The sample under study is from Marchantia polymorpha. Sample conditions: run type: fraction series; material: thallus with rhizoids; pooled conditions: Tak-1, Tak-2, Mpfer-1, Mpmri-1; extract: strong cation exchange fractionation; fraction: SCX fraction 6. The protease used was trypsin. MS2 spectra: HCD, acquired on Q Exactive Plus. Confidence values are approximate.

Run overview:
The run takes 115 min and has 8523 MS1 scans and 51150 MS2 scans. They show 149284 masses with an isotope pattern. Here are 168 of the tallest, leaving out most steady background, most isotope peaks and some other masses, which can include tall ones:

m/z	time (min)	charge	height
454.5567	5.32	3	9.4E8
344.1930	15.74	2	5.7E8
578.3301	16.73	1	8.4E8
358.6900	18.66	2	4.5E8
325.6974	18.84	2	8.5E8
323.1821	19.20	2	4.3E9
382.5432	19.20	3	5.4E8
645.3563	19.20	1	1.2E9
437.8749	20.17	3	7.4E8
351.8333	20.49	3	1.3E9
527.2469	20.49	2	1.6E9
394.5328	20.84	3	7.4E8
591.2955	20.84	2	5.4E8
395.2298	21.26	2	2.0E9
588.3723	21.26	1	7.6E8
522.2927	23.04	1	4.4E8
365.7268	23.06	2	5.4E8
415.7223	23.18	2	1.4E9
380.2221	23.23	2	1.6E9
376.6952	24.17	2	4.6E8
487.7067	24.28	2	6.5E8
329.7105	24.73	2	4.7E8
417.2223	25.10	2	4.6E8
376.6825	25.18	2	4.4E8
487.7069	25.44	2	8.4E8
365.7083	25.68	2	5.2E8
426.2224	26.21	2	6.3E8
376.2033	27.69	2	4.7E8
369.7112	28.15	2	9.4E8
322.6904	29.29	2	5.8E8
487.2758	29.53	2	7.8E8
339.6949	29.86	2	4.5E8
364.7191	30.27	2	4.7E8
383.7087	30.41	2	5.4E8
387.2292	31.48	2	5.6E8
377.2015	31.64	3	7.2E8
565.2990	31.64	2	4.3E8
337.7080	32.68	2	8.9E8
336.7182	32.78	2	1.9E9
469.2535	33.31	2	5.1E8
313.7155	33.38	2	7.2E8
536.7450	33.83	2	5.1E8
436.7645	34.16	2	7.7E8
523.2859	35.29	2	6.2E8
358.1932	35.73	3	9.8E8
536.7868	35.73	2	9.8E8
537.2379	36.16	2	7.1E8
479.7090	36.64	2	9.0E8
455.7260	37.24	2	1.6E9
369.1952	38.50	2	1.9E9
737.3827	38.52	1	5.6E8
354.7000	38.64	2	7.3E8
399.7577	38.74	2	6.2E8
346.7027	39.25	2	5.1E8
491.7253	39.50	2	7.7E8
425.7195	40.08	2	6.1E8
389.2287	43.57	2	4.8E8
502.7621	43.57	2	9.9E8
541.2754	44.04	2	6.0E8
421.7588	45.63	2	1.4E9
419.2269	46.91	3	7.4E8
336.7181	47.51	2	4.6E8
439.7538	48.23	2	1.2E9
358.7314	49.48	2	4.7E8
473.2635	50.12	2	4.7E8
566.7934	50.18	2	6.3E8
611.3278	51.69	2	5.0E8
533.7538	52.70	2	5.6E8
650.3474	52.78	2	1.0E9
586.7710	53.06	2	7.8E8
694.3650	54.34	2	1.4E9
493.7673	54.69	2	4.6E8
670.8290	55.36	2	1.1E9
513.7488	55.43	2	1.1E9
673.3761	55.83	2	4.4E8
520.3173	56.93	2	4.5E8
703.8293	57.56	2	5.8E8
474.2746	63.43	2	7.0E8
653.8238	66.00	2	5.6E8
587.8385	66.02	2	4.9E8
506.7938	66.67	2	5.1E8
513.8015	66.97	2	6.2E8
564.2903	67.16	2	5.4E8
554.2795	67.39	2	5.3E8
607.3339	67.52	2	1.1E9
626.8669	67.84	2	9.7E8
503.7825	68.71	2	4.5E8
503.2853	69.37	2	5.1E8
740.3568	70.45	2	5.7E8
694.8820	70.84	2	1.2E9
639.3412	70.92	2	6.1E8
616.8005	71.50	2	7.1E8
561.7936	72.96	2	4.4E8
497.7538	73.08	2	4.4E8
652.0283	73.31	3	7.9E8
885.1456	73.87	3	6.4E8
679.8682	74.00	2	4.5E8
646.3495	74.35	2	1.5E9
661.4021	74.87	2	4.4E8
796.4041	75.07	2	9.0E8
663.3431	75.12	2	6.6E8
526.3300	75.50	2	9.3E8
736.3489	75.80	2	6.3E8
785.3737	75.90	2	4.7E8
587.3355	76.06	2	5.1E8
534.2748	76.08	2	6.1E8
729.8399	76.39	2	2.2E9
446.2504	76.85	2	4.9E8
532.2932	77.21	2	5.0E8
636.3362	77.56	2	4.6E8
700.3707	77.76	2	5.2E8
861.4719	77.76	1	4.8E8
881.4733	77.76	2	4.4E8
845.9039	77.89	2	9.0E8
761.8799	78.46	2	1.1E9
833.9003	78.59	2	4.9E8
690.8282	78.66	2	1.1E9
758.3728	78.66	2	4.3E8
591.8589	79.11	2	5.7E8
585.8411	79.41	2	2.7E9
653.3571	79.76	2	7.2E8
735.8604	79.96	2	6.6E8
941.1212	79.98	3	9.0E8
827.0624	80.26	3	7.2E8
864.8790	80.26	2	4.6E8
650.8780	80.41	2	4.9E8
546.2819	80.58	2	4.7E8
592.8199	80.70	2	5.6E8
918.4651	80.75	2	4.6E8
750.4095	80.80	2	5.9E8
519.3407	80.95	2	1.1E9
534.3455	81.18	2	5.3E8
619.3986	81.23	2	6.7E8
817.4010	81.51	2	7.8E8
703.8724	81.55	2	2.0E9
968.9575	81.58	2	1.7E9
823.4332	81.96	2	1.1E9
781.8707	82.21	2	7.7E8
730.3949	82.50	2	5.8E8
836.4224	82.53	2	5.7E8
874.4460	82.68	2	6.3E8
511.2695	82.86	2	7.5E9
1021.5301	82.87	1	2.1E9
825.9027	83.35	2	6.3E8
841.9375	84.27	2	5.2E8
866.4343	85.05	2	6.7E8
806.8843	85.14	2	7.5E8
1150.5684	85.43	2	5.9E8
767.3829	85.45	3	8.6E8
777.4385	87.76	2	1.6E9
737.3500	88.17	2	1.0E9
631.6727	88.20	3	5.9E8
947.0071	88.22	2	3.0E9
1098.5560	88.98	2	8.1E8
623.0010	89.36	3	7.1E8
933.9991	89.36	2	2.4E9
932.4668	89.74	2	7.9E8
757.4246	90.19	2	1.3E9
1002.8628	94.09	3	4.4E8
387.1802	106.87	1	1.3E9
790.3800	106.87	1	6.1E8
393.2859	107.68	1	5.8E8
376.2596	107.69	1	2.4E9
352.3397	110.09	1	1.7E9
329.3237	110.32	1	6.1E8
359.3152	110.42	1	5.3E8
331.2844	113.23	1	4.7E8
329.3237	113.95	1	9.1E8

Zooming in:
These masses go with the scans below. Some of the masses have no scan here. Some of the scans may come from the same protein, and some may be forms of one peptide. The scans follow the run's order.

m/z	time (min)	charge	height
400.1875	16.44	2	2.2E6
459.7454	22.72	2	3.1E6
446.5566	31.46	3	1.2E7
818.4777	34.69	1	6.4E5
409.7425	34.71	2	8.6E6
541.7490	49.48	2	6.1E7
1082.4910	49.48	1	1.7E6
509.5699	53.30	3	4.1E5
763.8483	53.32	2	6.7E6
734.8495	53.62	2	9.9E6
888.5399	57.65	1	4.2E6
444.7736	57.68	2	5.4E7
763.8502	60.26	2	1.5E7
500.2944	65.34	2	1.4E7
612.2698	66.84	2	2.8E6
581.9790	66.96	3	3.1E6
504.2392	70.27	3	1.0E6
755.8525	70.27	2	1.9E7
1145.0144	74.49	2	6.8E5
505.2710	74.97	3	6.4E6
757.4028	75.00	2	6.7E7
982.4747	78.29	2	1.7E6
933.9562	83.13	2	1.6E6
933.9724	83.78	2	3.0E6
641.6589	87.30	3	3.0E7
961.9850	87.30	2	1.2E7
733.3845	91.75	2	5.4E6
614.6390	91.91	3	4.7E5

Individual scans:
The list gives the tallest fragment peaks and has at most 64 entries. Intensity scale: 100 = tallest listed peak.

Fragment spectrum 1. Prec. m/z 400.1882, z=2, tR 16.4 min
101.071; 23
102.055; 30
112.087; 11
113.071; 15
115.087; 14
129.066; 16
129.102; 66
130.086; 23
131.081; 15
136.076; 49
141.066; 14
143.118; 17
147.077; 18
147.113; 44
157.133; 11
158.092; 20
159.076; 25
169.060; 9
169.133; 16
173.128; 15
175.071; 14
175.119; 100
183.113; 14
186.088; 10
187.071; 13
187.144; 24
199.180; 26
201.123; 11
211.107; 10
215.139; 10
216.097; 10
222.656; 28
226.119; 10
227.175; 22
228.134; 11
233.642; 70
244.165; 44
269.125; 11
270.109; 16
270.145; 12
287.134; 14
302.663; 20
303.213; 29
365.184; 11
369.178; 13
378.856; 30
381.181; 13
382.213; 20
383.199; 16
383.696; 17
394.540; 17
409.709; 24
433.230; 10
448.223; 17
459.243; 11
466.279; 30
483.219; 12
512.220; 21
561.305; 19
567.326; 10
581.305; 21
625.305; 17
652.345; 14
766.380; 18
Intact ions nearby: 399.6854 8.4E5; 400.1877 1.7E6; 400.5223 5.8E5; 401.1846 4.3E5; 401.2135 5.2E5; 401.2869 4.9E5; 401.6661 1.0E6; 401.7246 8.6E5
Marked peaks:
147.113 y1 +K
381.181 y3 +SM(ox)
512.220 y4 +M
625.305 y5 +L
175.071 b2 +SS
129.102 y1-H2O
130.086 y1-NH3
448.223 y4-CH4SO
561.305 y5-CH4SO
270.145 b3-H2O
147.077 a2
Call: SSLMSM(ox)K
How sure: tentative, 45%
Alternative assignments: SSLM(ox)SMK (tentative, 45%)
Positional isomers that this scan does not fully resolve.
Source protein: Cellulose synthase (AXG93_702s1210, A0A176W919)

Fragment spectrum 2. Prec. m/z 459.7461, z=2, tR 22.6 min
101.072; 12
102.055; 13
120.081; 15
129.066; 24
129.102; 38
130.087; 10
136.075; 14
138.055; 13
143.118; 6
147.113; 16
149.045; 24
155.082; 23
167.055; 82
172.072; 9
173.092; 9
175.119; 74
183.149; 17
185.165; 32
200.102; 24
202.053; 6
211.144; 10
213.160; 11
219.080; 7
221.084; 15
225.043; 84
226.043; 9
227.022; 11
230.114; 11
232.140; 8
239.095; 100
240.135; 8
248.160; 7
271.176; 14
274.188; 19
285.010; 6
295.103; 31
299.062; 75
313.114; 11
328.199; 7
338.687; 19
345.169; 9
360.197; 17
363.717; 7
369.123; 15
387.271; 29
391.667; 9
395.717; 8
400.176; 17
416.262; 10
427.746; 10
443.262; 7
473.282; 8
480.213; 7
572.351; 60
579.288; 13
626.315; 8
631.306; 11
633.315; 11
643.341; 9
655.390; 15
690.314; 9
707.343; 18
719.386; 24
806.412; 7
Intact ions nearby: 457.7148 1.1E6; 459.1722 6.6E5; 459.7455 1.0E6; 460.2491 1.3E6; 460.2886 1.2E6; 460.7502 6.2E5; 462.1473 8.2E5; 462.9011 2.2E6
Marked peaks:
175.119 y1 +R
274.188 y2 +V
387.271 y3 +L
572.351 y5 +NA
719.386 y6 +M(ox)
360.197 y6 2+
395.717 y7 2+ +A
129.066 b2 +AG
200.102 b3 +A
655.390 y6-CH4SO
328.199 y6-CH4SO 2+
363.717 y7-CH4SO 2+
101.072 a2
427.746 parent-CH4SO 2+
Call: AGAM(ox)NALVR
How sure: firm, 99%
Source protein: Cellulose synthase (AXG93_702s1210, A0A176W919)

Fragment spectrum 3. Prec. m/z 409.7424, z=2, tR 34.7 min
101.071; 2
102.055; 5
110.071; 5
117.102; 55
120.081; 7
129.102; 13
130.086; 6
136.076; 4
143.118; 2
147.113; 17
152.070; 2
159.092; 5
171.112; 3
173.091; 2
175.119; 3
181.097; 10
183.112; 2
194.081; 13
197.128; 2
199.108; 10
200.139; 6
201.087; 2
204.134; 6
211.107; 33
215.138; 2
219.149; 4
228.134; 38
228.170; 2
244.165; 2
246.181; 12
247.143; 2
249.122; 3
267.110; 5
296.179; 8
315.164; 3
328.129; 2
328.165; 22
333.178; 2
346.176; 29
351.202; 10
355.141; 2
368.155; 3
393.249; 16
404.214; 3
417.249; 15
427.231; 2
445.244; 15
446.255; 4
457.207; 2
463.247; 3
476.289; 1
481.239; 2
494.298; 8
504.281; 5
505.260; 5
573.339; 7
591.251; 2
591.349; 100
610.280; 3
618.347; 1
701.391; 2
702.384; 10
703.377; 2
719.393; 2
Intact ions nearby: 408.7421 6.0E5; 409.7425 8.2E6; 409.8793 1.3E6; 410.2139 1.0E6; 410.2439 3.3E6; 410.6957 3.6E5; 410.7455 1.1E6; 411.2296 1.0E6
Marked peaks:
147.113 y1 +K
246.181 y2 +V
393.249 y3 +F
494.298 y4 +T
591.349 y5 +P
296.179 y5 2+
228.134 b2 +VQ
129.102 y1-H2O
130.086 y1-NH3
228.170 y2-H2O
476.289 y4-H2O
573.339 y5-H2O
701.391 y6-H2O
702.384 y6-NH3
351.202 y6-H2O 2+
211.107 b2-NH3
200.139 a2
171.112 int PT-CO
181.097 int PT-H2O
199.108 int PT
219.149 int FV-CO
247.143 int FV
249.122 int TF
328.165 int PTF-H2O
346.176 int PTF
445.244 int PTFV
101.071 immonium Q
120.081 immonium F
Call: VQPTFVK
How sure: good, 95%
Source protein: Cellulose synthase (AXG93_702s1210, A0A176W919)

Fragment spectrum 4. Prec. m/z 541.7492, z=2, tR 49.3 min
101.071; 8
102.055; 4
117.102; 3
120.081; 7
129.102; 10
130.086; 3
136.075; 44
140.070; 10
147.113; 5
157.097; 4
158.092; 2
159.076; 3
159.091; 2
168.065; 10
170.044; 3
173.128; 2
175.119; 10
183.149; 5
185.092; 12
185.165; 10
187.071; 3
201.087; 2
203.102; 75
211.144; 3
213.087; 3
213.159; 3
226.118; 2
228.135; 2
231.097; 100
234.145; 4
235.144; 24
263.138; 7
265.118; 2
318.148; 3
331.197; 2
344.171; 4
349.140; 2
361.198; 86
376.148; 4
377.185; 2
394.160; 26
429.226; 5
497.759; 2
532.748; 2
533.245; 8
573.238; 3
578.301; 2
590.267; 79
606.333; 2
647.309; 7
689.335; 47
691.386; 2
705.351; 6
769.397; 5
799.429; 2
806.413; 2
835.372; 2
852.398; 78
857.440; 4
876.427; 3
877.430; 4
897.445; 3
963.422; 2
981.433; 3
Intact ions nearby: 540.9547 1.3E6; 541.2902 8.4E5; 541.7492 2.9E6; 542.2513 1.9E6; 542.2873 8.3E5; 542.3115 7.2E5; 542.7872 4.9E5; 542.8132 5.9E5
Marked peaks:
175.119 y1 +R
361.198 y2 +W
533.245 y4 +GD
590.267 y5 +G
689.335 y6 +V
852.398 y7 +Y
981.433 y8 +E
231.097 b2 +TE
394.160 b3 +Y
158.092 y1-NH3
344.171 y2-NH3
573.238 y5-NH3
835.372 y7-NH3
963.422 y8-H2O
213.087 b2-H2O
376.148 b3-H2O
203.102 a2
532.748 parent-H2O 2+
129.102 int VG-CO
157.097 int VG
235.144 int YV-CO
263.138 int YV
102.055 immonium E
136.075 immonium Y
159.091 immonium W
Call: TEYVGGDWR
How sure: firm, 99%
Source protein: Alpha-MPP (AXG93_2931s1140, A0A176VX73)

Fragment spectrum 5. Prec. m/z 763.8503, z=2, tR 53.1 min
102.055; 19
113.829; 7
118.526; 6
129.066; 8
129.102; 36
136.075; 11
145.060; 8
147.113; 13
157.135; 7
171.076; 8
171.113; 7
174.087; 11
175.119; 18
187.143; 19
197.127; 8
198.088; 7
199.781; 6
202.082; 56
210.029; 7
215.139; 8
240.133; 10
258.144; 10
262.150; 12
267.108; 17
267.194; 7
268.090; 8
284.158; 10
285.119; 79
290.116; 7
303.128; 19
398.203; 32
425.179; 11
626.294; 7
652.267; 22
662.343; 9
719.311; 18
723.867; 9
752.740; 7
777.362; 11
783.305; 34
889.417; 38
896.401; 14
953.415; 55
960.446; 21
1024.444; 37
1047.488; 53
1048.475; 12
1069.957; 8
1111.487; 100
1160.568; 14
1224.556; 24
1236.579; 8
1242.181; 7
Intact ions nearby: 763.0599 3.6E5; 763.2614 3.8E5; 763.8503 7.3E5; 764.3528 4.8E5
Marked peaks:
175.119 y1 +R
262.150 y2 +S
652.267 y5 +NM(ox)E
783.305 y6 +M
896.401 y7 +L
953.415 y8 +G
1024.444 y9 +A
1111.487 y10 +S
1224.556 y11 +I
202.082 b2 +NS
303.128 b3 +T
719.311 y6-CH4SO
889.417 y8-CH4SO
1047.488 y10-CH4SO
1160.568 y11-CH4SO
285.119 b3-H2O
398.203 b4-H2O
174.087 a2
129.066 int AG
171.113 int GL
187.143 int TI-CO
197.127 int TI-H2O
215.139 int TI
102.055 immonium E
Call: NSTISAGLMNM(ox)ESR
How sure: good, 95%
Source protein: Alpha-MPP (AXG93_2931s1140, A0A176VX73)

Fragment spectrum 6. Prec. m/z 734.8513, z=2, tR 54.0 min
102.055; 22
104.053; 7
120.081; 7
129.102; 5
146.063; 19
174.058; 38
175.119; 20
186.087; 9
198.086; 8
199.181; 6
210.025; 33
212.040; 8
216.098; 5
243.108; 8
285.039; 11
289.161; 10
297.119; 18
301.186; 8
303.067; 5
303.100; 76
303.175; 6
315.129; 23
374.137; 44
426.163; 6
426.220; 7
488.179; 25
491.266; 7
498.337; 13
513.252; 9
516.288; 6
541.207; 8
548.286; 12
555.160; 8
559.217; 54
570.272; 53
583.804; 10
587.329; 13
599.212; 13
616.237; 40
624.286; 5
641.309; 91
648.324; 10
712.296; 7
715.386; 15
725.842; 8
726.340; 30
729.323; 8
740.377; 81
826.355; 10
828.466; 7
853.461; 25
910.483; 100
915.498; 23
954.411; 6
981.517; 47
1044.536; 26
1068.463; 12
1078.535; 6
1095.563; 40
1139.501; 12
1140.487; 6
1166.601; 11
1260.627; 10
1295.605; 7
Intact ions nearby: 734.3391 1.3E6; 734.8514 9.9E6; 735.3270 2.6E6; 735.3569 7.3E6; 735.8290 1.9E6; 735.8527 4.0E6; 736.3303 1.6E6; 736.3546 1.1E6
Marked peaks:
175.119 y1 +R
289.161 y2 +N
426.220 y3 +H
513.252 y4 +S
570.272 y5 +G
641.309 y6 +A
740.377 y7 +V
853.461 y8 +L
910.483 y9 +G
981.517 y10 +A
491.266 y10 2+
1095.563 y11 +N
548.286 y11 2+
1166.601 y12 +A
583.804 y12 2+
648.324 y13 2+ +E
174.058 b1 +(ac)-M
303.100 b2 +E
374.137 b3 +A
488.179 b4 +N
559.217 b5 +A
616.237 b6 +G
729.323 b7 +L
624.286 y6-NH3
1078.535 y11-NH3
541.207 b5-H2O
599.212 b6-NH3
712.296 b7-NH3
146.063 a1
725.842 parent-H2O 2+
726.340 parent-NH3 2+
186.087 int AN
198.086 int AGS-H2O
216.098 int AGS
243.108 int NAG
297.119 int EAN-H2O
315.129 int EAN
102.055 immonium E
104.053 immonium M
Call: (ac)-MEANAGLVAGSHNR
How sure: firm, 99%
Source protein: Cellulose synthase (AXG93_702s1210, A0A176W919)

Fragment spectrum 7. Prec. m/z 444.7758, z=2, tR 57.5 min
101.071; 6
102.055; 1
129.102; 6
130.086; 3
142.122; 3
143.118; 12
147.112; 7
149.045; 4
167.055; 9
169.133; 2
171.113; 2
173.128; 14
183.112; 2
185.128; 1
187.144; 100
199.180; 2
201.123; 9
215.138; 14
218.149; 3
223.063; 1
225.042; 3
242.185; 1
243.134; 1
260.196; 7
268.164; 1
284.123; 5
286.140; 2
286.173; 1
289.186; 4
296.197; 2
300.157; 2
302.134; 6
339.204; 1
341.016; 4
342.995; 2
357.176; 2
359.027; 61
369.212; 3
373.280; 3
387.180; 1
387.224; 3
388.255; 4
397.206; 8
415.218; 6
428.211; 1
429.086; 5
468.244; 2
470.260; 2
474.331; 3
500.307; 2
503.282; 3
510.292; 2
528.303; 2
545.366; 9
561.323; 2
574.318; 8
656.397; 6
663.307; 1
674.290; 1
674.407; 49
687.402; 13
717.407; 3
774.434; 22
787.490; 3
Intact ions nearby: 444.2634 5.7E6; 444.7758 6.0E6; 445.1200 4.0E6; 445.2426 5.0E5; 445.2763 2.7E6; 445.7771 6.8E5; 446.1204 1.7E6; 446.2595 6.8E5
Marked peaks:
147.112 y1 +K
260.196 y2 +L
373.280 y3 +L
474.331 y4 +T
545.366 y5 +A
674.407 y6 +E
787.490 y7 +I
215.138 b2 +TI
415.218 b4 +EA
129.102 y1-H2O
130.086 y1-NH3
242.185 y2-H2O
656.397 y6-H2O
397.206 b4-H2O
187.144 a2
387.224 a4
243.134 int IE
268.164 int ATL-H2O
284.123 int EAT-H2O
286.173 int ATL
302.134 int EAT
102.055 immonium E
Call: TIEATLLK
How sure: firm, 99%
Source protein: Uncharacterized protein (Mp_1g00250, A0AAF6AJW5)
Probably mixed in: ISLADVAAK (2+), giving b2 201.123, y2 218.149, y3 289.186, y4 388.255, y5 503.282, y6 574.318, y7 687.402, y8 774.434

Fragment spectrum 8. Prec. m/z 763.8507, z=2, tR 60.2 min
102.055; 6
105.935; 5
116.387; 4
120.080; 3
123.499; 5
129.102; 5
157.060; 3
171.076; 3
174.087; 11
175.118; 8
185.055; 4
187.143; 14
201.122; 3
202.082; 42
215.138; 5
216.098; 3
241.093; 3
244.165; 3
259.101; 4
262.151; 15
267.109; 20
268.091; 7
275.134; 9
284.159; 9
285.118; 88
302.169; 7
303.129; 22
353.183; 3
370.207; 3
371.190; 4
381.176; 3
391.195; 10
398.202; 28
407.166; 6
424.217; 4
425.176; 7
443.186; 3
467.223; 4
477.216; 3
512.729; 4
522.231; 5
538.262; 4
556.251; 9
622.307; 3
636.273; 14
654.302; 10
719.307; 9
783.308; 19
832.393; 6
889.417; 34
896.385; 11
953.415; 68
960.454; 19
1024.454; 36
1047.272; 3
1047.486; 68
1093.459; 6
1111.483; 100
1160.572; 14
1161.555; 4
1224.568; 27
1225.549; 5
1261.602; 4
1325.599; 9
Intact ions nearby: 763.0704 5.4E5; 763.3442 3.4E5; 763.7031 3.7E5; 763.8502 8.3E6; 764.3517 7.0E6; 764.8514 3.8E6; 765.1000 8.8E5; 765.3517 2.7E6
The same precursor as scan 5, but 7 min later. A modification may sit on another residue here, which would move the fragments between the two sites. Shared peaks include that scan's y1, y2, y6, y7, y8, y9, y10 and y11.
Marked peaks:
175.118 y1 +R
262.151 y2 +S
391.195 y3 +E
522.231 y4 +M
636.273 y5 +N
783.308 y6 +M(ox)
896.385 y7 +L
953.415 y8 +G
477.216 y8 2+
1024.454 y9 +A
512.729 y9 2+
1111.483 y10 +S
556.251 y10 2+
1224.568 y11 +I
1325.599 y12 +T
202.082 b2 +NS
303.129 b3 +T
719.307 y6-CH4SO
832.393 y7-CH4SO
889.417 y8-CH4SO
960.454 y9-CH4SO
1047.486 y10-CH4SO
1093.459 y10-H2O
1160.572 y11-CH4SO
654.302 y12-H2O 2+
185.055 b2-NH3
285.118 b3-H2O
398.202 b4-H2O
174.087 a2
275.134 a3
187.143 int TI-CO
201.122 int IS
215.138 int TI
216.098 int SAG
284.159 int STI-H2O
302.169 int STI
102.055 immonium E
Call: NSTISAGLM(ox)NMESR
How sure: firm, 99%
Source protein: Alpha-MPP (AXG93_2931s1140, A0A176VX73)

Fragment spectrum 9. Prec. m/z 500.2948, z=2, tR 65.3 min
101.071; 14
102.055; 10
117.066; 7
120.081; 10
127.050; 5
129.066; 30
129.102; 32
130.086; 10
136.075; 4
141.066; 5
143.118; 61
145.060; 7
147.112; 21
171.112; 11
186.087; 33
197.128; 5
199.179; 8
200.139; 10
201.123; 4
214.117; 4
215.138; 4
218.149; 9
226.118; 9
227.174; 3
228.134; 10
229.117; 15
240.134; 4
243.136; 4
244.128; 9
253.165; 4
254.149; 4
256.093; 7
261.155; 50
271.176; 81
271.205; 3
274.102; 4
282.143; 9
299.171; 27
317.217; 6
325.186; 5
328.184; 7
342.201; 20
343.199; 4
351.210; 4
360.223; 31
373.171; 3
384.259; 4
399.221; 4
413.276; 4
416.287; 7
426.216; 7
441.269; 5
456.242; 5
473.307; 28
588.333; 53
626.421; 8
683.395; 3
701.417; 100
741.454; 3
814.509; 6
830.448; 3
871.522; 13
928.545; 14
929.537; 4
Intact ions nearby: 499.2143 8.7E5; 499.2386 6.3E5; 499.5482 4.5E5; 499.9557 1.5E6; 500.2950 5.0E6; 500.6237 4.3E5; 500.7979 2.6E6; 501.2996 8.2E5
Marked peaks:
147.112 y1 +K
261.155 y2 +N
360.223 y3 +V
473.307 y4 +I
588.333 y5 +D
701.417 y6 +I
351.210 y6 2+
814.509 y7 +I
871.522 y8 +G
928.545 y9 +G
129.066 b2 +AG
186.087 b3 +G
299.171 b4 +I
129.102 y1-H2O
130.086 y1-NH3
244.128 y2-NH3
343.199 y3-NH3
101.071 a2
271.176 a4
143.118 int GI-CO
171.112 int GI
199.179 int II-CO
201.123 int ID-CO
214.117 int VN
227.174 int II
228.134 int GGI
229.117 int ID
328.184 int DIV
342.201 int IID
399.221 int GIID
441.269 int IDIV
Call: AGGIIDIVNK
How sure: firm, 99%
Source protein: Glycosyltransferase subfamily 4-like N-terminal domain-containing protein (AXG93_3384s1100, A0A176WHK7)
Probably mixed in: GSELIEKDPLVVAK (3+), giving b2 145.060, y2 218.149, b3 274.102, y3 317.217, y4 416.287, y6 626.421

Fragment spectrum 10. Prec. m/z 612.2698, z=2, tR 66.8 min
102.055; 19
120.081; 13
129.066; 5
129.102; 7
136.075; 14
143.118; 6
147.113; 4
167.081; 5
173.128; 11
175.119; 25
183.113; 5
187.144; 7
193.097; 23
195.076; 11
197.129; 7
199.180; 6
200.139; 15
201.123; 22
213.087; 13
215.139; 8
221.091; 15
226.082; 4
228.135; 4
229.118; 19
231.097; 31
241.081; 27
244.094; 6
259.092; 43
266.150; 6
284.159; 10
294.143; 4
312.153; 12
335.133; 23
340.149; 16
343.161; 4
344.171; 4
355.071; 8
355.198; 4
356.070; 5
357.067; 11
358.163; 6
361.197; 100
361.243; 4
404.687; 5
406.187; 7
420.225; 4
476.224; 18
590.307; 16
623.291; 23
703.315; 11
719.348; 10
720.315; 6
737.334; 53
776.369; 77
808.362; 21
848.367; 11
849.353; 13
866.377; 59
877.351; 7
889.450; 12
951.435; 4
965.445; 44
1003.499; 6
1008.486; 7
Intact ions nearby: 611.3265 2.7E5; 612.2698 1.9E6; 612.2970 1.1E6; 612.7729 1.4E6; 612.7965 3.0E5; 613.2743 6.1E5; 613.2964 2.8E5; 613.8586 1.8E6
Marked peaks:
175.119 y1 +R
361.197 y2 +W
476.224 y3 +D
623.291 y4 +F
312.153 y4 2+
737.334 y5 +N
866.377 y6 +E
965.445 y7 +V
259.092 b2 +EE
358.163 b3 +V
344.171 y2-NH3
720.315 y5-NH3
848.367 y6-H2O
849.353 y6-NH3
241.081 b2-H2O
340.149 b3-H2O
102.055 a1
231.097 a2
201.123 int EV-CO
226.082 int EN-H2O
229.118 int EV
244.094 int EN
343.161 int VEN
120.081 immonium F
Call: EEVENFDWR
How sure: firm, 99%
Source protein: Glycosyltransferase subfamily 4-like N-terminal domain-containing protein (AXG93_3384s1100, A0A176WHK7)
Probably mixed in: GYNIGELAAC(cam)R (2+), giving b2 221.091, b3 335.133, y3 406.187, y5 590.307, y6 719.348, y7 776.369, y8 889.450, y9 1003.499

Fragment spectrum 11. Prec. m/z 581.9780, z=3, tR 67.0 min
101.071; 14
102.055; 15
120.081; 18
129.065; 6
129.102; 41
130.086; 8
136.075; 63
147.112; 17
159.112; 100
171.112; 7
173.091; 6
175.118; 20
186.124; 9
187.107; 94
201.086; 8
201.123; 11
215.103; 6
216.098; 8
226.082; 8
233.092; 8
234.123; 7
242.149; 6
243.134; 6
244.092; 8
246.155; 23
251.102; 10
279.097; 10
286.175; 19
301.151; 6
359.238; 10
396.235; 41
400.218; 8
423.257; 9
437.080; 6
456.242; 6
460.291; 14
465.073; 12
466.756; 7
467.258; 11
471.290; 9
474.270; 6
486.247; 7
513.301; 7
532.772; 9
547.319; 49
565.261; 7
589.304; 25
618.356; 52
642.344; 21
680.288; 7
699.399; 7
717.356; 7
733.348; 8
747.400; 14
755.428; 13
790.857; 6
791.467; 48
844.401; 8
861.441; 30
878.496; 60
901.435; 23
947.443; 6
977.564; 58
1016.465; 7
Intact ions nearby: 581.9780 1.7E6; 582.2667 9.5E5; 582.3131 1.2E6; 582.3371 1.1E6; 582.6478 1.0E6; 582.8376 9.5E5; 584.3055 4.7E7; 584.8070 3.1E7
Marked peaks:
175.118 y1 +R
246.155 y2 +A
359.238 y3 +I
460.291 y4 +T
547.319 y5 +S
618.356 y6 +A
747.400 y7 +E
861.441 y8 +N
186.124 b2 +GK
301.151 b3 +D
400.218 b4 +V
513.301 b5 +L
642.344 b6 +E
755.428 b7 +I
486.247 y9-H2O 2+
101.071 immonium Q
102.055 immonium E
Call: GKDVLEIQNEASTIAR
How sure: firm, 99%
Source protein: alpha,alpha-trehalose-phosphate synthase (UDP-forming) (MARPO_0128s0020, A0A2R6W8M4)
Probably mixed in: SVVSPTAVLYK (2+), giving y1 147.112, b2 187.107, b3 286.175, y3 423.257, y7 791.467, y8 878.496, y9 977.564

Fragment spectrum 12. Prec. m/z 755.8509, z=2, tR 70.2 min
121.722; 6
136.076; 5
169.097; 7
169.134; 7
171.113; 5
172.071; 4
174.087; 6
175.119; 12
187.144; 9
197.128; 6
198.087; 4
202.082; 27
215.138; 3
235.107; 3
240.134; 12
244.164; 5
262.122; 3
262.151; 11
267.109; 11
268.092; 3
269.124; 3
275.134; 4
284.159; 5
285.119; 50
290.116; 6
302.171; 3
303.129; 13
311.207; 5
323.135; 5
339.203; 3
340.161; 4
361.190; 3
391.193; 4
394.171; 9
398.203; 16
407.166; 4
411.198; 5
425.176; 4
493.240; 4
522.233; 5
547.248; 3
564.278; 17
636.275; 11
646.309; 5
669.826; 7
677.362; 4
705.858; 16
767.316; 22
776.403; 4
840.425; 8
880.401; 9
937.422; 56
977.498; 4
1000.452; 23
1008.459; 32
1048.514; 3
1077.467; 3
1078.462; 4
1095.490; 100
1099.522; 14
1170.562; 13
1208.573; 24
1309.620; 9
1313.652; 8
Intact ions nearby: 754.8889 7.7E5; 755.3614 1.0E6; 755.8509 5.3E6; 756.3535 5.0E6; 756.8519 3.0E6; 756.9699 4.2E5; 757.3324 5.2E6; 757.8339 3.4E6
Relative to scan 5, the neutral mass is about 16.00 Da lighter. Recurring here: that scan's b2, b3, y1 and y2. Shifted by that mass: that scan's y5 to 636.275, y6 to 767.316, y7 to 880.401, y8 to 937.422, y9 to 1008.459.
Marked peaks:
175.119 y1 +R
262.151 y2 +S
391.193 y3 +E
522.233 y4 +M
636.275 y5 +N
767.316 y6 +M
880.401 y7 +L
937.422 y8 +G
1008.459 y9 +A
1095.490 y10 +S
1208.573 y11 +I
1309.620 y12 +T
202.082 b2 +NS
303.129 b3 +T
1078.462 y10-NH3
646.309 y12-H2O 2+
285.119 b3-H2O
398.203 b4-H2O
174.087 a2
275.134 a3
171.113 int GL
187.144 int TI-CO
197.128 int TI-H2O
215.138 int TI
284.159 int STI-H2O
302.171 int STI
Call: NSTISAGLMNMESR
How sure: firm, 99%
Source protein: Alpha-MPP (AXG93_2931s1140, A0A176VX73)

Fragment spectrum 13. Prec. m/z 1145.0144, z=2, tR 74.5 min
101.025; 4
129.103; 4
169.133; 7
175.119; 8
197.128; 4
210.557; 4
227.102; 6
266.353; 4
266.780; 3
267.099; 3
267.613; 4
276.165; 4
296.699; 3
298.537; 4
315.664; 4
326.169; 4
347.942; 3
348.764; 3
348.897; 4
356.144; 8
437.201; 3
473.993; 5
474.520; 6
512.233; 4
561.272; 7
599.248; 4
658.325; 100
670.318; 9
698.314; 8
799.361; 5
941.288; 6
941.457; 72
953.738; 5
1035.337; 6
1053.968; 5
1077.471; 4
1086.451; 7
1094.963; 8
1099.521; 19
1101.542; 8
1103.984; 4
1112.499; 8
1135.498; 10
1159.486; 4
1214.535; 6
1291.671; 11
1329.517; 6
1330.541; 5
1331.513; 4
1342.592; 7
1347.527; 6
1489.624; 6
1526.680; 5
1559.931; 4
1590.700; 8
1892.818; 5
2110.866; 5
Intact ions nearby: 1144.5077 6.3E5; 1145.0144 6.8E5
Marked peaks:
175.119 y1 +R
276.165 y2 +T
561.272 y5 +GNN
658.325 y6 +P
941.457 y8 +PW
1099.521 y10 +GT
1214.535 y11 +D
1342.592 y12 +Q
1489.624 y13 +M(ox)
1590.700 y14 +T
1094.963 y19 2+
197.128 b2 +VP
326.169 b3 +E
512.233 b5 +EG
698.314 b6 +W
799.361 b7 +T
1347.527 b12
1086.451 y19-NH3 2+
437.201 b4-H2O
1329.517 b12-H2O
1330.541 b12-NH3
169.133 a2
670.318 a6
1112.499 parent-CH4SO 2+
1135.498 parent-H2O 2+
227.102 int PE
356.144 int PEE
599.248 int PEEGW
Call: VPEEGWTM(ox)QDGTPWPGNNTR picked at isotope +1
How sure: good, 90%
Source protein: Cellulose synthase (AXG93_702s1210, A0A176W919)

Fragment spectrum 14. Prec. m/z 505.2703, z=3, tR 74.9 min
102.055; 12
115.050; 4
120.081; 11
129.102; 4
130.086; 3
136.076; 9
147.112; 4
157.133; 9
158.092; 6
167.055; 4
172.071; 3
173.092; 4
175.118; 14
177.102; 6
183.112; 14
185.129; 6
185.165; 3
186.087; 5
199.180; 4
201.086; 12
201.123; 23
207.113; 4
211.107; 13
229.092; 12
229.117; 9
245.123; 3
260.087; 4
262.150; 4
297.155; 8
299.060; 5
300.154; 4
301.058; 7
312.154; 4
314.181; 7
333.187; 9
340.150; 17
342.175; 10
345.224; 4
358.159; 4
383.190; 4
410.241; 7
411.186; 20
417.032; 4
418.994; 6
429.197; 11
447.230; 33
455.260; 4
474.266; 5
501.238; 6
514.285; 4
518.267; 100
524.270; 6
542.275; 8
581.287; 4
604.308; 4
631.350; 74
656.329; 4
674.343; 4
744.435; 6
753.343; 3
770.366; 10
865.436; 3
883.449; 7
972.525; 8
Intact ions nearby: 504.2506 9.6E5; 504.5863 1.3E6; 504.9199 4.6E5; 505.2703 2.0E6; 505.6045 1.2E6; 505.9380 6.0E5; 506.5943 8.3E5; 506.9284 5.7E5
Marked peaks:
175.118 y1 +R
262.150 y2 +S
333.187 y3 +A
447.230 y4 +N
518.267 y5 +A
631.350 y6 +L
744.435 y7 +I
972.525 y10 +GGN
229.117 b2 +EV
358.159 b3 +E
429.197 b4 +A
542.275 b5 +I
656.329 b7 +GG
770.366 b8 +N
883.449 b9 +I
158.092 y1-NH3
245.123 y2-NH3
501.238 y5-NH3
211.107 b2-H2O
340.150 b3-H2O
411.186 b4-H2O
524.270 b5-H2O
581.287 b6-H2O
753.343 b8-NH3
865.436 b9-H2O
102.055 a1
201.123 a2
514.285 a5
115.050 int GG
157.133 int AI-CO
172.071 int GN
173.092 int EA-CO
185.129 int AI
186.087 int AN
201.086 int EA
229.092 int GGN
300.154 int VEA
342.175 int IGGN
Call: EVEAIGGNILANASR
How sure: firm, 99%
Source protein: Alpha-MPP (AXG93_2931s1140, A0A176VX73)

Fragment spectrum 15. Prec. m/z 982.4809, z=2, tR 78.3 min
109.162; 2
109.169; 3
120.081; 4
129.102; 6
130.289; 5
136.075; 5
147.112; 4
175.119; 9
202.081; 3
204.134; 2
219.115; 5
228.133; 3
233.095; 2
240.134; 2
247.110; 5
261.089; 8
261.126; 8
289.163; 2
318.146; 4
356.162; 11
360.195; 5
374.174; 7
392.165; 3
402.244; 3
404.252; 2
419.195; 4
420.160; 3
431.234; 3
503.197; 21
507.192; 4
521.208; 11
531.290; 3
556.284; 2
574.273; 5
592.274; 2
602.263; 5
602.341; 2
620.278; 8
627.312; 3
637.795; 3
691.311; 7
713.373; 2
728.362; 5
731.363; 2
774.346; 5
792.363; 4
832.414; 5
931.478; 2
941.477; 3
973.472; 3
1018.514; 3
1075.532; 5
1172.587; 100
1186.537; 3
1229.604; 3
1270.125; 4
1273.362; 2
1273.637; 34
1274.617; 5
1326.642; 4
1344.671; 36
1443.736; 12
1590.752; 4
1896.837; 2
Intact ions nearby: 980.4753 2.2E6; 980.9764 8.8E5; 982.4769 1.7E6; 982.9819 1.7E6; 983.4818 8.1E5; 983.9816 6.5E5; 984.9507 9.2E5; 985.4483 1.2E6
Marked peaks:
175.119 y1 +R
289.163 y2 +N
402.244 y3 +L
531.290 y4 +E
731.363 y6 +EA
832.414 y7 +T
931.478 y8 +V
1018.514 y9 +S
1075.532 y10 +G
1172.587 y11 +P
1273.637 y12 +T
1344.671 y13 +A
1443.736 y14 +V
261.089 b2 +EM
374.174 b3 +I
521.208 b4 +M(ox)
620.278 b5 +V
691.311 b6 +A
792.363 b7 +T
1326.642 y13-H2O
713.373 y14-H2O 2+
356.162 b3-H2O
503.197 b4-H2O
602.263 b5-H2O
627.312 b6-CH4SO
728.362 b7-CH4SO
774.346 b7-H2O
233.095 a2
973.472 parent-H2O 2+
219.115 int M(ox)V-CO
228.133 int LN
247.110 int M(ox)V
261.126 int IM(ox)
318.146 int M(ox)VA
360.195 int IM(ox)V
392.165 int MIM(ox)
419.195 int M(ox)VAT
431.234 int IM(ox)VA
Call: EMIM(ox)VATPGSVTEAELNR
How sure: firm, 99%
Source protein: Alpha-MPP (AXG93_2931s1140, A0A176VX73)

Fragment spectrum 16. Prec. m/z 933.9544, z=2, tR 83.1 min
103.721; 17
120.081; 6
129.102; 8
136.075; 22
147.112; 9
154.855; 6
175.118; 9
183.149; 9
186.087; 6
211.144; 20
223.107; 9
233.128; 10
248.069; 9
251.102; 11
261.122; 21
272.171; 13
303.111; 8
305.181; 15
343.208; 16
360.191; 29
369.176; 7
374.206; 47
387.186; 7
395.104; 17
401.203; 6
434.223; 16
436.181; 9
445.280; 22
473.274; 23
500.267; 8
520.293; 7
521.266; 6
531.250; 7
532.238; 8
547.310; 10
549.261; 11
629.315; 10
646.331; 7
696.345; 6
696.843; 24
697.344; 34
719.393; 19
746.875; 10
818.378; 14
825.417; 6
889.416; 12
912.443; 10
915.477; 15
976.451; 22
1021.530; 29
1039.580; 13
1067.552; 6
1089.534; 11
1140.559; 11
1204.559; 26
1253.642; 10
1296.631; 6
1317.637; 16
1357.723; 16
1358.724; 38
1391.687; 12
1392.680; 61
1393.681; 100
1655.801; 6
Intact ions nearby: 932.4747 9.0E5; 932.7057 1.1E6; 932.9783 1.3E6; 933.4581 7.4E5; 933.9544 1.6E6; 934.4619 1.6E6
Marked peaks:
175.118 y1 +R
272.171 y2 +P
343.208 y3 +A
646.331 y6 +M(ox)GV
818.378 y8 +GD
889.416 y9 +A
976.451 y10 +S
1089.534 y11 +L
1204.559 y12 +D
1317.637 y13 +L
251.102 b2 +SY
436.181 b4 +AN
549.261 b5 +L
825.417 y9-CH4SO
1140.559 y12-CH4SO
1253.642 y13-CH4SO
531.250 b5-H2O
532.238 b5-NH3
223.107 a2
387.186 int DLSA
136.075 immonium Y
Call: SYANLLDLSAGDM(ox)GVAPR picked at isotope +1
How sure: firm, 99%
Source protein: alpha,alpha-trehalose-phosphate synthase (UDP-forming) (MARPO_0128s0020, A0A2R6W8M4)

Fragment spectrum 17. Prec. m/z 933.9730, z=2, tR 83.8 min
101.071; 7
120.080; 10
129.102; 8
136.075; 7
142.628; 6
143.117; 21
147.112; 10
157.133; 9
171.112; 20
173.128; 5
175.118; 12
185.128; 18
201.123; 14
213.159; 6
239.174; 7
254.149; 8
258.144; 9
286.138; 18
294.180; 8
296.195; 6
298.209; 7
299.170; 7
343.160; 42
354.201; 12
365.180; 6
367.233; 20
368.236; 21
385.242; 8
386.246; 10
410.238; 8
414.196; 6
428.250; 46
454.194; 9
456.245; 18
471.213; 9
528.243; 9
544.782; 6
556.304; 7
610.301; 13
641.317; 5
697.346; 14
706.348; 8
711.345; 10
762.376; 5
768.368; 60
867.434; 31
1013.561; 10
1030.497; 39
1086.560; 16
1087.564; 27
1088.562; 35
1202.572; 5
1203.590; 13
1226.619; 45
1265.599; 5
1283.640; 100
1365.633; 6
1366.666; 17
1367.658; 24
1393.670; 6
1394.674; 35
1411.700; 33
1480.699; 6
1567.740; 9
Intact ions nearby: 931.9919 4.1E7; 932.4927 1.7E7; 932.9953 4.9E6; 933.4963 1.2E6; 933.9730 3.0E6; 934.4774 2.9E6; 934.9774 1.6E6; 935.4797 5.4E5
Marked peaks:
147.112 y1 +K
294.180 y2 +F
610.301 y5 +GC(cam)V
711.345 y6 +T
768.368 y7 +G
867.434 y8 +V
1030.497 y9 +Y
1226.619 y11 +PV
1283.640 y12 +G
1411.700 y13 +Q
706.348 y13 2+
171.112 b2 +GL
286.138 b3 +D
343.160 b4 +G
456.245 b5 +I
641.317 b7 +QG
129.102 y1-H2O
1394.674 y13-NH3
697.346 y13-H2O 2+
143.117 a2
258.144 a3
428.250 a5
254.149 int GPV
299.170 int GIQ
414.196 int DGIQ
101.071 immonium Q
120.080 immonium F
136.075 immonium Y
Call: GLDGIQGPVYVGTGC(cam)VFK
How sure: firm, 99%
Source protein: Cellulose synthase (AXG93_702s1210, A0A176W919)

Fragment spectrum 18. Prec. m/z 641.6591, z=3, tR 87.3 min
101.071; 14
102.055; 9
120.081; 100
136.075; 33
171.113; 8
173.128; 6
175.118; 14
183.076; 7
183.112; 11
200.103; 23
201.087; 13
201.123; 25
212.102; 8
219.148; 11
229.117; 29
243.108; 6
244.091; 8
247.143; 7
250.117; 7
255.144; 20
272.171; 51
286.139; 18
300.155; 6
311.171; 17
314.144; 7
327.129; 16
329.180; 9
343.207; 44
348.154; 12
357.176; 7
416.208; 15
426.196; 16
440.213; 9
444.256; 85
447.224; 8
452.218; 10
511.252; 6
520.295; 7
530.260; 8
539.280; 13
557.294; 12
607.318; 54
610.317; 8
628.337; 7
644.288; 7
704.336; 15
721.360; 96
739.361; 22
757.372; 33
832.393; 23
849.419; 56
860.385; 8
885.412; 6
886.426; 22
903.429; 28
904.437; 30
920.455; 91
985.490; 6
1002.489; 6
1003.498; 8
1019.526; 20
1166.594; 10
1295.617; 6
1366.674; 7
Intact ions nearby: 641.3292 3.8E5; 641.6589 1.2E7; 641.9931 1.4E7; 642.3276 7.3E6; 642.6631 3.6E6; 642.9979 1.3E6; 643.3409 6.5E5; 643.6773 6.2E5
Marked peaks:
175.118 y1 +R
272.171 y2 +P
343.207 y3 +A
444.256 y4 +T
607.318 y5 +Y
721.360 y6 +N
849.419 y7 +Q
920.455 y8 +A
1019.526 y9 +V
1166.594 y10 +F
1366.674 y12 +AE
229.117 b2 +LD
286.139 b3 +G
357.176 b4 +A
557.294 b6 +TV
757.372 b8 +AE
904.437 b9 +F
1003.498 b10 +V
255.144 y2-NH3
704.336 y6-NH3
832.393 y7-NH3
416.208 y7-H2O 2+
903.429 y8-NH3
452.218 y8-NH3 2+
1002.489 y9-NH3
440.213 b5-H2O
539.280 b6-H2O
610.317 b7-H2O
739.361 b8-H2O
886.426 b9-H2O
985.490 b10-H2O
201.123 a2
329.180 a4
171.113 int VA
183.076 int AE-H2O
200.103 int AQ
201.087 int AE
219.148 int FV-CO
243.108 int QN
244.091 int DGA
247.143 int FV
300.155 int VAE
314.144 int AQN
348.154 int AEF
447.224 int VAEF
101.071 immonium Q
102.055 immonium E
120.081 immonium F
136.075 immonium Y
Call: LDGATVAEFVAQNYTAPR
How sure: firm, 99%
Source protein: Alpha-MPP (AXG93_2931s1140, A0A176VX73)

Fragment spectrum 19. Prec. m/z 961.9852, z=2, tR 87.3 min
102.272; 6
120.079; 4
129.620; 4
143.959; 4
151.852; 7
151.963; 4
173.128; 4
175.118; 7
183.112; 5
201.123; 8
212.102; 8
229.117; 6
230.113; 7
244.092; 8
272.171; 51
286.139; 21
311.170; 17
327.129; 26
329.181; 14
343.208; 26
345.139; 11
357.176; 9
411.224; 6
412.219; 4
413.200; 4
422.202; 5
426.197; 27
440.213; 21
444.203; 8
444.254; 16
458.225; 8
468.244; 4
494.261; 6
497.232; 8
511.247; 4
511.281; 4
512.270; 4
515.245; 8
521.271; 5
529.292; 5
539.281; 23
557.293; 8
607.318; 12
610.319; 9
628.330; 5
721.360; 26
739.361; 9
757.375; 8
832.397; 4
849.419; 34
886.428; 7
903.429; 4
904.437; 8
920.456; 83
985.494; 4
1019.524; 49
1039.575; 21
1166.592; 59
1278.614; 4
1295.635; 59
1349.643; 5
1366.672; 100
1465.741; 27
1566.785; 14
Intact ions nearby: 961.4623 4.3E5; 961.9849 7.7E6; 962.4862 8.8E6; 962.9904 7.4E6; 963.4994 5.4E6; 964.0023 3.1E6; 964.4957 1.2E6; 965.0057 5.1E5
The same neutral mass as scan 18, at another charge and at about the same time. Shared peaks include that scan's y4, y5, y6, y7, y8, y9, y10 and y12.
Marked peaks:
175.118 y1 +R
272.171 y2 +P
343.208 y3 +A
444.254 y4 +T
607.318 y5 +Y
721.360 y6 +N
849.419 y7 +Q
920.456 y8 +A
1019.524 y9 +V
1166.592 y10 +F
1295.635 y11 +E
1366.672 y12 +A
1465.741 y13 +V
1566.785 y14 +T
229.117 b2 +LD
286.139 b3 +G
357.176 b4 +A
458.225 b5 +T
557.293 b6 +V
628.330 b7 +A
757.375 b8 +E
904.437 b9 +F
832.397 y7-NH3
903.429 y8-NH3
1278.614 y11-NH3
1349.643 y12-NH3
440.213 b5-H2O
539.281 b6-H2O
610.319 b7-H2O
739.361 b8-H2O
886.428 b9-H2O
985.494 b10-H2O
201.123 a2
329.181 a4
212.102 int GAT-H2O
230.113 int GAT
244.092 int DGA
345.139 int DGAT
120.079 immonium F
Call: LDGATVAEFVAQNYTAPR
How sure: firm, 99%
Source protein: Alpha-MPP (AXG93_2931s1140, A0A176VX73)

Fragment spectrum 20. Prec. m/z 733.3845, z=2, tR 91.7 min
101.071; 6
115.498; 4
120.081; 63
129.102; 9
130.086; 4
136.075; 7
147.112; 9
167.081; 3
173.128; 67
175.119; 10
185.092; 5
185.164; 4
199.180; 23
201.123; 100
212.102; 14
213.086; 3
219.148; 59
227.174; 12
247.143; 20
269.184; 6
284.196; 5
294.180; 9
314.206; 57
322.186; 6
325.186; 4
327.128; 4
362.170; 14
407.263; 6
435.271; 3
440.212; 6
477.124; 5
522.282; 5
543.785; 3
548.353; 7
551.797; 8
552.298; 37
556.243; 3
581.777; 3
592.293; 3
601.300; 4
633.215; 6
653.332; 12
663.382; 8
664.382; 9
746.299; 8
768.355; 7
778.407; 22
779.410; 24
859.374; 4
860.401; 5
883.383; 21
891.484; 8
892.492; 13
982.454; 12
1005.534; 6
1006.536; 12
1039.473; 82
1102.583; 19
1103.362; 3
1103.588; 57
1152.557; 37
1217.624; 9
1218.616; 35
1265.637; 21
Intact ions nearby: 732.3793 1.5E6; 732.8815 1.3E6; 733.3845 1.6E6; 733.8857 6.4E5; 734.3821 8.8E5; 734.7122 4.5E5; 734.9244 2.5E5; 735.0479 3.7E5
Marked peaks:
147.112 y1 +K
294.180 y2 +F
407.263 y3 +I
653.332 y5 +MD
768.355 y6 +D
883.383 y7 +D
982.454 y8 +V
1039.473 y9 +G
1152.557 y10 +L
1265.637 y11 +L
201.123 b2 +TV
314.206 b3 +L
129.102 y1-H2O
130.086 y1-NH3
173.128 a2
199.180 int LL-CO
227.174 int LL
284.196 int LLG
477.124 int DDMD
120.081 immonium F
Call: TVLLGVDDMDIFK
How sure: firm, 99%
Source protein: alpha,alpha-trehalose-phosphate synthase (UDP-forming) (MARPO_0128s0020, A0A2R6W8M4)

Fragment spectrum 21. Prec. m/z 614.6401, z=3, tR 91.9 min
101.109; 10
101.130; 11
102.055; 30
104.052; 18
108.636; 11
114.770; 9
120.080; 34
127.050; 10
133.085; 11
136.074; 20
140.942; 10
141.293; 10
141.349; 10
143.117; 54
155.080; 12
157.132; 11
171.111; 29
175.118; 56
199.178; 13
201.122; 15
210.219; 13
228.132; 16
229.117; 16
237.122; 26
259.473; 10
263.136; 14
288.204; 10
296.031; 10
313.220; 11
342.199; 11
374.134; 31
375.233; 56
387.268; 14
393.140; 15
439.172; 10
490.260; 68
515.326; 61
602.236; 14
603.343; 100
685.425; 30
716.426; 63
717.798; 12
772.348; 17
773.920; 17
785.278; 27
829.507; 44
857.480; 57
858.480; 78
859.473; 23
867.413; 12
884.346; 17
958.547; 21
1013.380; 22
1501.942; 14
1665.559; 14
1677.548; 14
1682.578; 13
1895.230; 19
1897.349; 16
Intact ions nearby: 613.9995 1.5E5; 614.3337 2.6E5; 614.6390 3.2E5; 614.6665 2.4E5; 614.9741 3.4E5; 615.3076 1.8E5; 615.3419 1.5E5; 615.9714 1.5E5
Marked peaks:
175.118 y1 +R
288.204 y2 +I
375.233 y3 +S
490.260 y4 +D
603.343 y5 +I
716.426 y6 +L
829.507 y7 +L
958.547 y8 +E
785.278 b6
884.346 b7 +V
1013.380 b8 +E
237.122 a2
342.199 int VEL
374.134 int M(ox)PE
102.055 immonium E
104.052 immonium M
136.074 immonium Y
Call: TYM(ox)PEM(ox)VELLIDSIR
How sure: firm, 99%
Source protein: Alpha-MPP (AXG93_2931s1140, A0A176VX73)
Probably mixed in: GLGLEADDLVGDGIQLVR (3+), giving b2 171.111, b3 228.132, y3 387.268, y4 515.326, y6 685.425, y8 857.480

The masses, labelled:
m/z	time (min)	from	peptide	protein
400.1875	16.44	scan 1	SSLMSM(ox)K (site uncertain)	Cellulose synthase (A0A176W919)
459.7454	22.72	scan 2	AGAM(ox)NALVR	Cellulose synthase (A0A176W919)
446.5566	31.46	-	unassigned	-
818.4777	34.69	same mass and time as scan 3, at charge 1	VQPTFVK	Cellulose synthase (A0A176W919)
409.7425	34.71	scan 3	VQPTFVK	Cellulose synthase (A0A176W919)
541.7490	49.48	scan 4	TEYVGGDWR	Alpha-MPP (A0A176VX73)
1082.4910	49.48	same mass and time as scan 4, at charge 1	TEYVGGDWR	Alpha-MPP (A0A176VX73)
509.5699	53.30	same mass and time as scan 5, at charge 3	NSTISAGLMNM(ox)ESR	Alpha-MPP (A0A176VX73)
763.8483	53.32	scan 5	NSTISAGLMNM(ox)ESR	Alpha-MPP (A0A176VX73)
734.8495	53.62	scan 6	(ac)-MEANAGLVAGSHNR	Cellulose synthase (A0A176W919)
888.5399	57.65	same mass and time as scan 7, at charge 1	TIEATLLK	Uncharacterized protein (A0AAF6AJW5)
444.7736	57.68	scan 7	TIEATLLK	Uncharacterized protein (A0AAF6AJW5)
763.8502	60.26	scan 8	NSTISAGLM(ox)NMESR	Alpha-MPP (A0A176VX73)
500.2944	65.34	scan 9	AGGIIDIVNK	Glycosyltransferase subfamily 4-like N-terminal domain-containing protein (A0A176WHK7)
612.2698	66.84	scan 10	EEVENFDWR	Glycosyltransferase subfamily 4-like N-terminal domain-containing protein (A0A176WHK7)
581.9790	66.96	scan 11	GKDVLEIQNEASTIAR	alpha,alpha-trehalose-phosphate synthase (UDP-forming) (A0A2R6W8M4)
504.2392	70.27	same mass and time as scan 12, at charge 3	NSTISAGLMNMESR	Alpha-MPP (A0A176VX73)
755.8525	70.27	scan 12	NSTISAGLMNMESR	Alpha-MPP (A0A176VX73)
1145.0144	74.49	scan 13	VPEEGWTM(ox)QDGTPWPGNNTR picked at isotope +1	Cellulose synthase (A0A176W919)
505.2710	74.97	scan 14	EVEAIGGNILANASR	Alpha-MPP (A0A176VX73)
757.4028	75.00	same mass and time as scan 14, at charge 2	EVEAIGGNILANASR	Alpha-MPP (A0A176VX73)
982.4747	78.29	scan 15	EMIM(ox)VATPGSVTEAELNR	Alpha-MPP (A0A176VX73)
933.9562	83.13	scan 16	SYANLLDLSAGDM(ox)GVAPR picked at isotope +1	alpha,alpha-trehalose-phosphate synthase (UDP-forming) (A0A2R6W8M4)
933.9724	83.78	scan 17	GLDGIQGPVYVGTGC(cam)VFK	Cellulose synthase (A0A176W919)
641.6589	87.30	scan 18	LDGATVAEFVAQNYTAPR	Alpha-MPP (A0A176VX73)
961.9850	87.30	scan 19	LDGATVAEFVAQNYTAPR	Alpha-MPP (A0A176VX73)
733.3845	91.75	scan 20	TVLLGVDDMDIFK	alpha,alpha-trehalose-phosphate synthase (UDP-forming) (A0A2R6W8M4)
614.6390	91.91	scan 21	TYM(ox)PEM(ox)VELLIDSIR	Alpha-MPP (A0A176VX73)

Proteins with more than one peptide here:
- Scans 1, 2, 3, 6, 13 and 17: 6 peptides of Cellulose synthase (AXG93_702s1210, A0A176W919). These scans cover residues 1-14, 467-473, 499-518, 561-569, 643-660 and 739-745 of its 1108 residues.
- Scans 4, 5, 8, 12, 14, 15, 18, 19 and 21: 6 peptides of Alpha-MPP (AXG93_2931s1140, A0A176VX73). These scans cover residues 148-162, 174-188, 246-263, 298-306, 409-426 and 429-442 of its 527 residues.
- Scans 9 and 10: 2 peptides of Glycosyltransferase subfamily 4-like N-terminal domain-containing protein (AXG93_3384s1100, A0A176WHK7). These scans cover residues 461-470 and 509-517 of its 558 residues.
- Scans 11, 16 and 20: 3 peptides of alpha,alpha-trehalose-phosphate synthase (UDP-forming) (MARPO_0128s0020, A0A2R6W8M4). These scans cover residues 5-22, 337-349 and 385-400 of its 872 residues.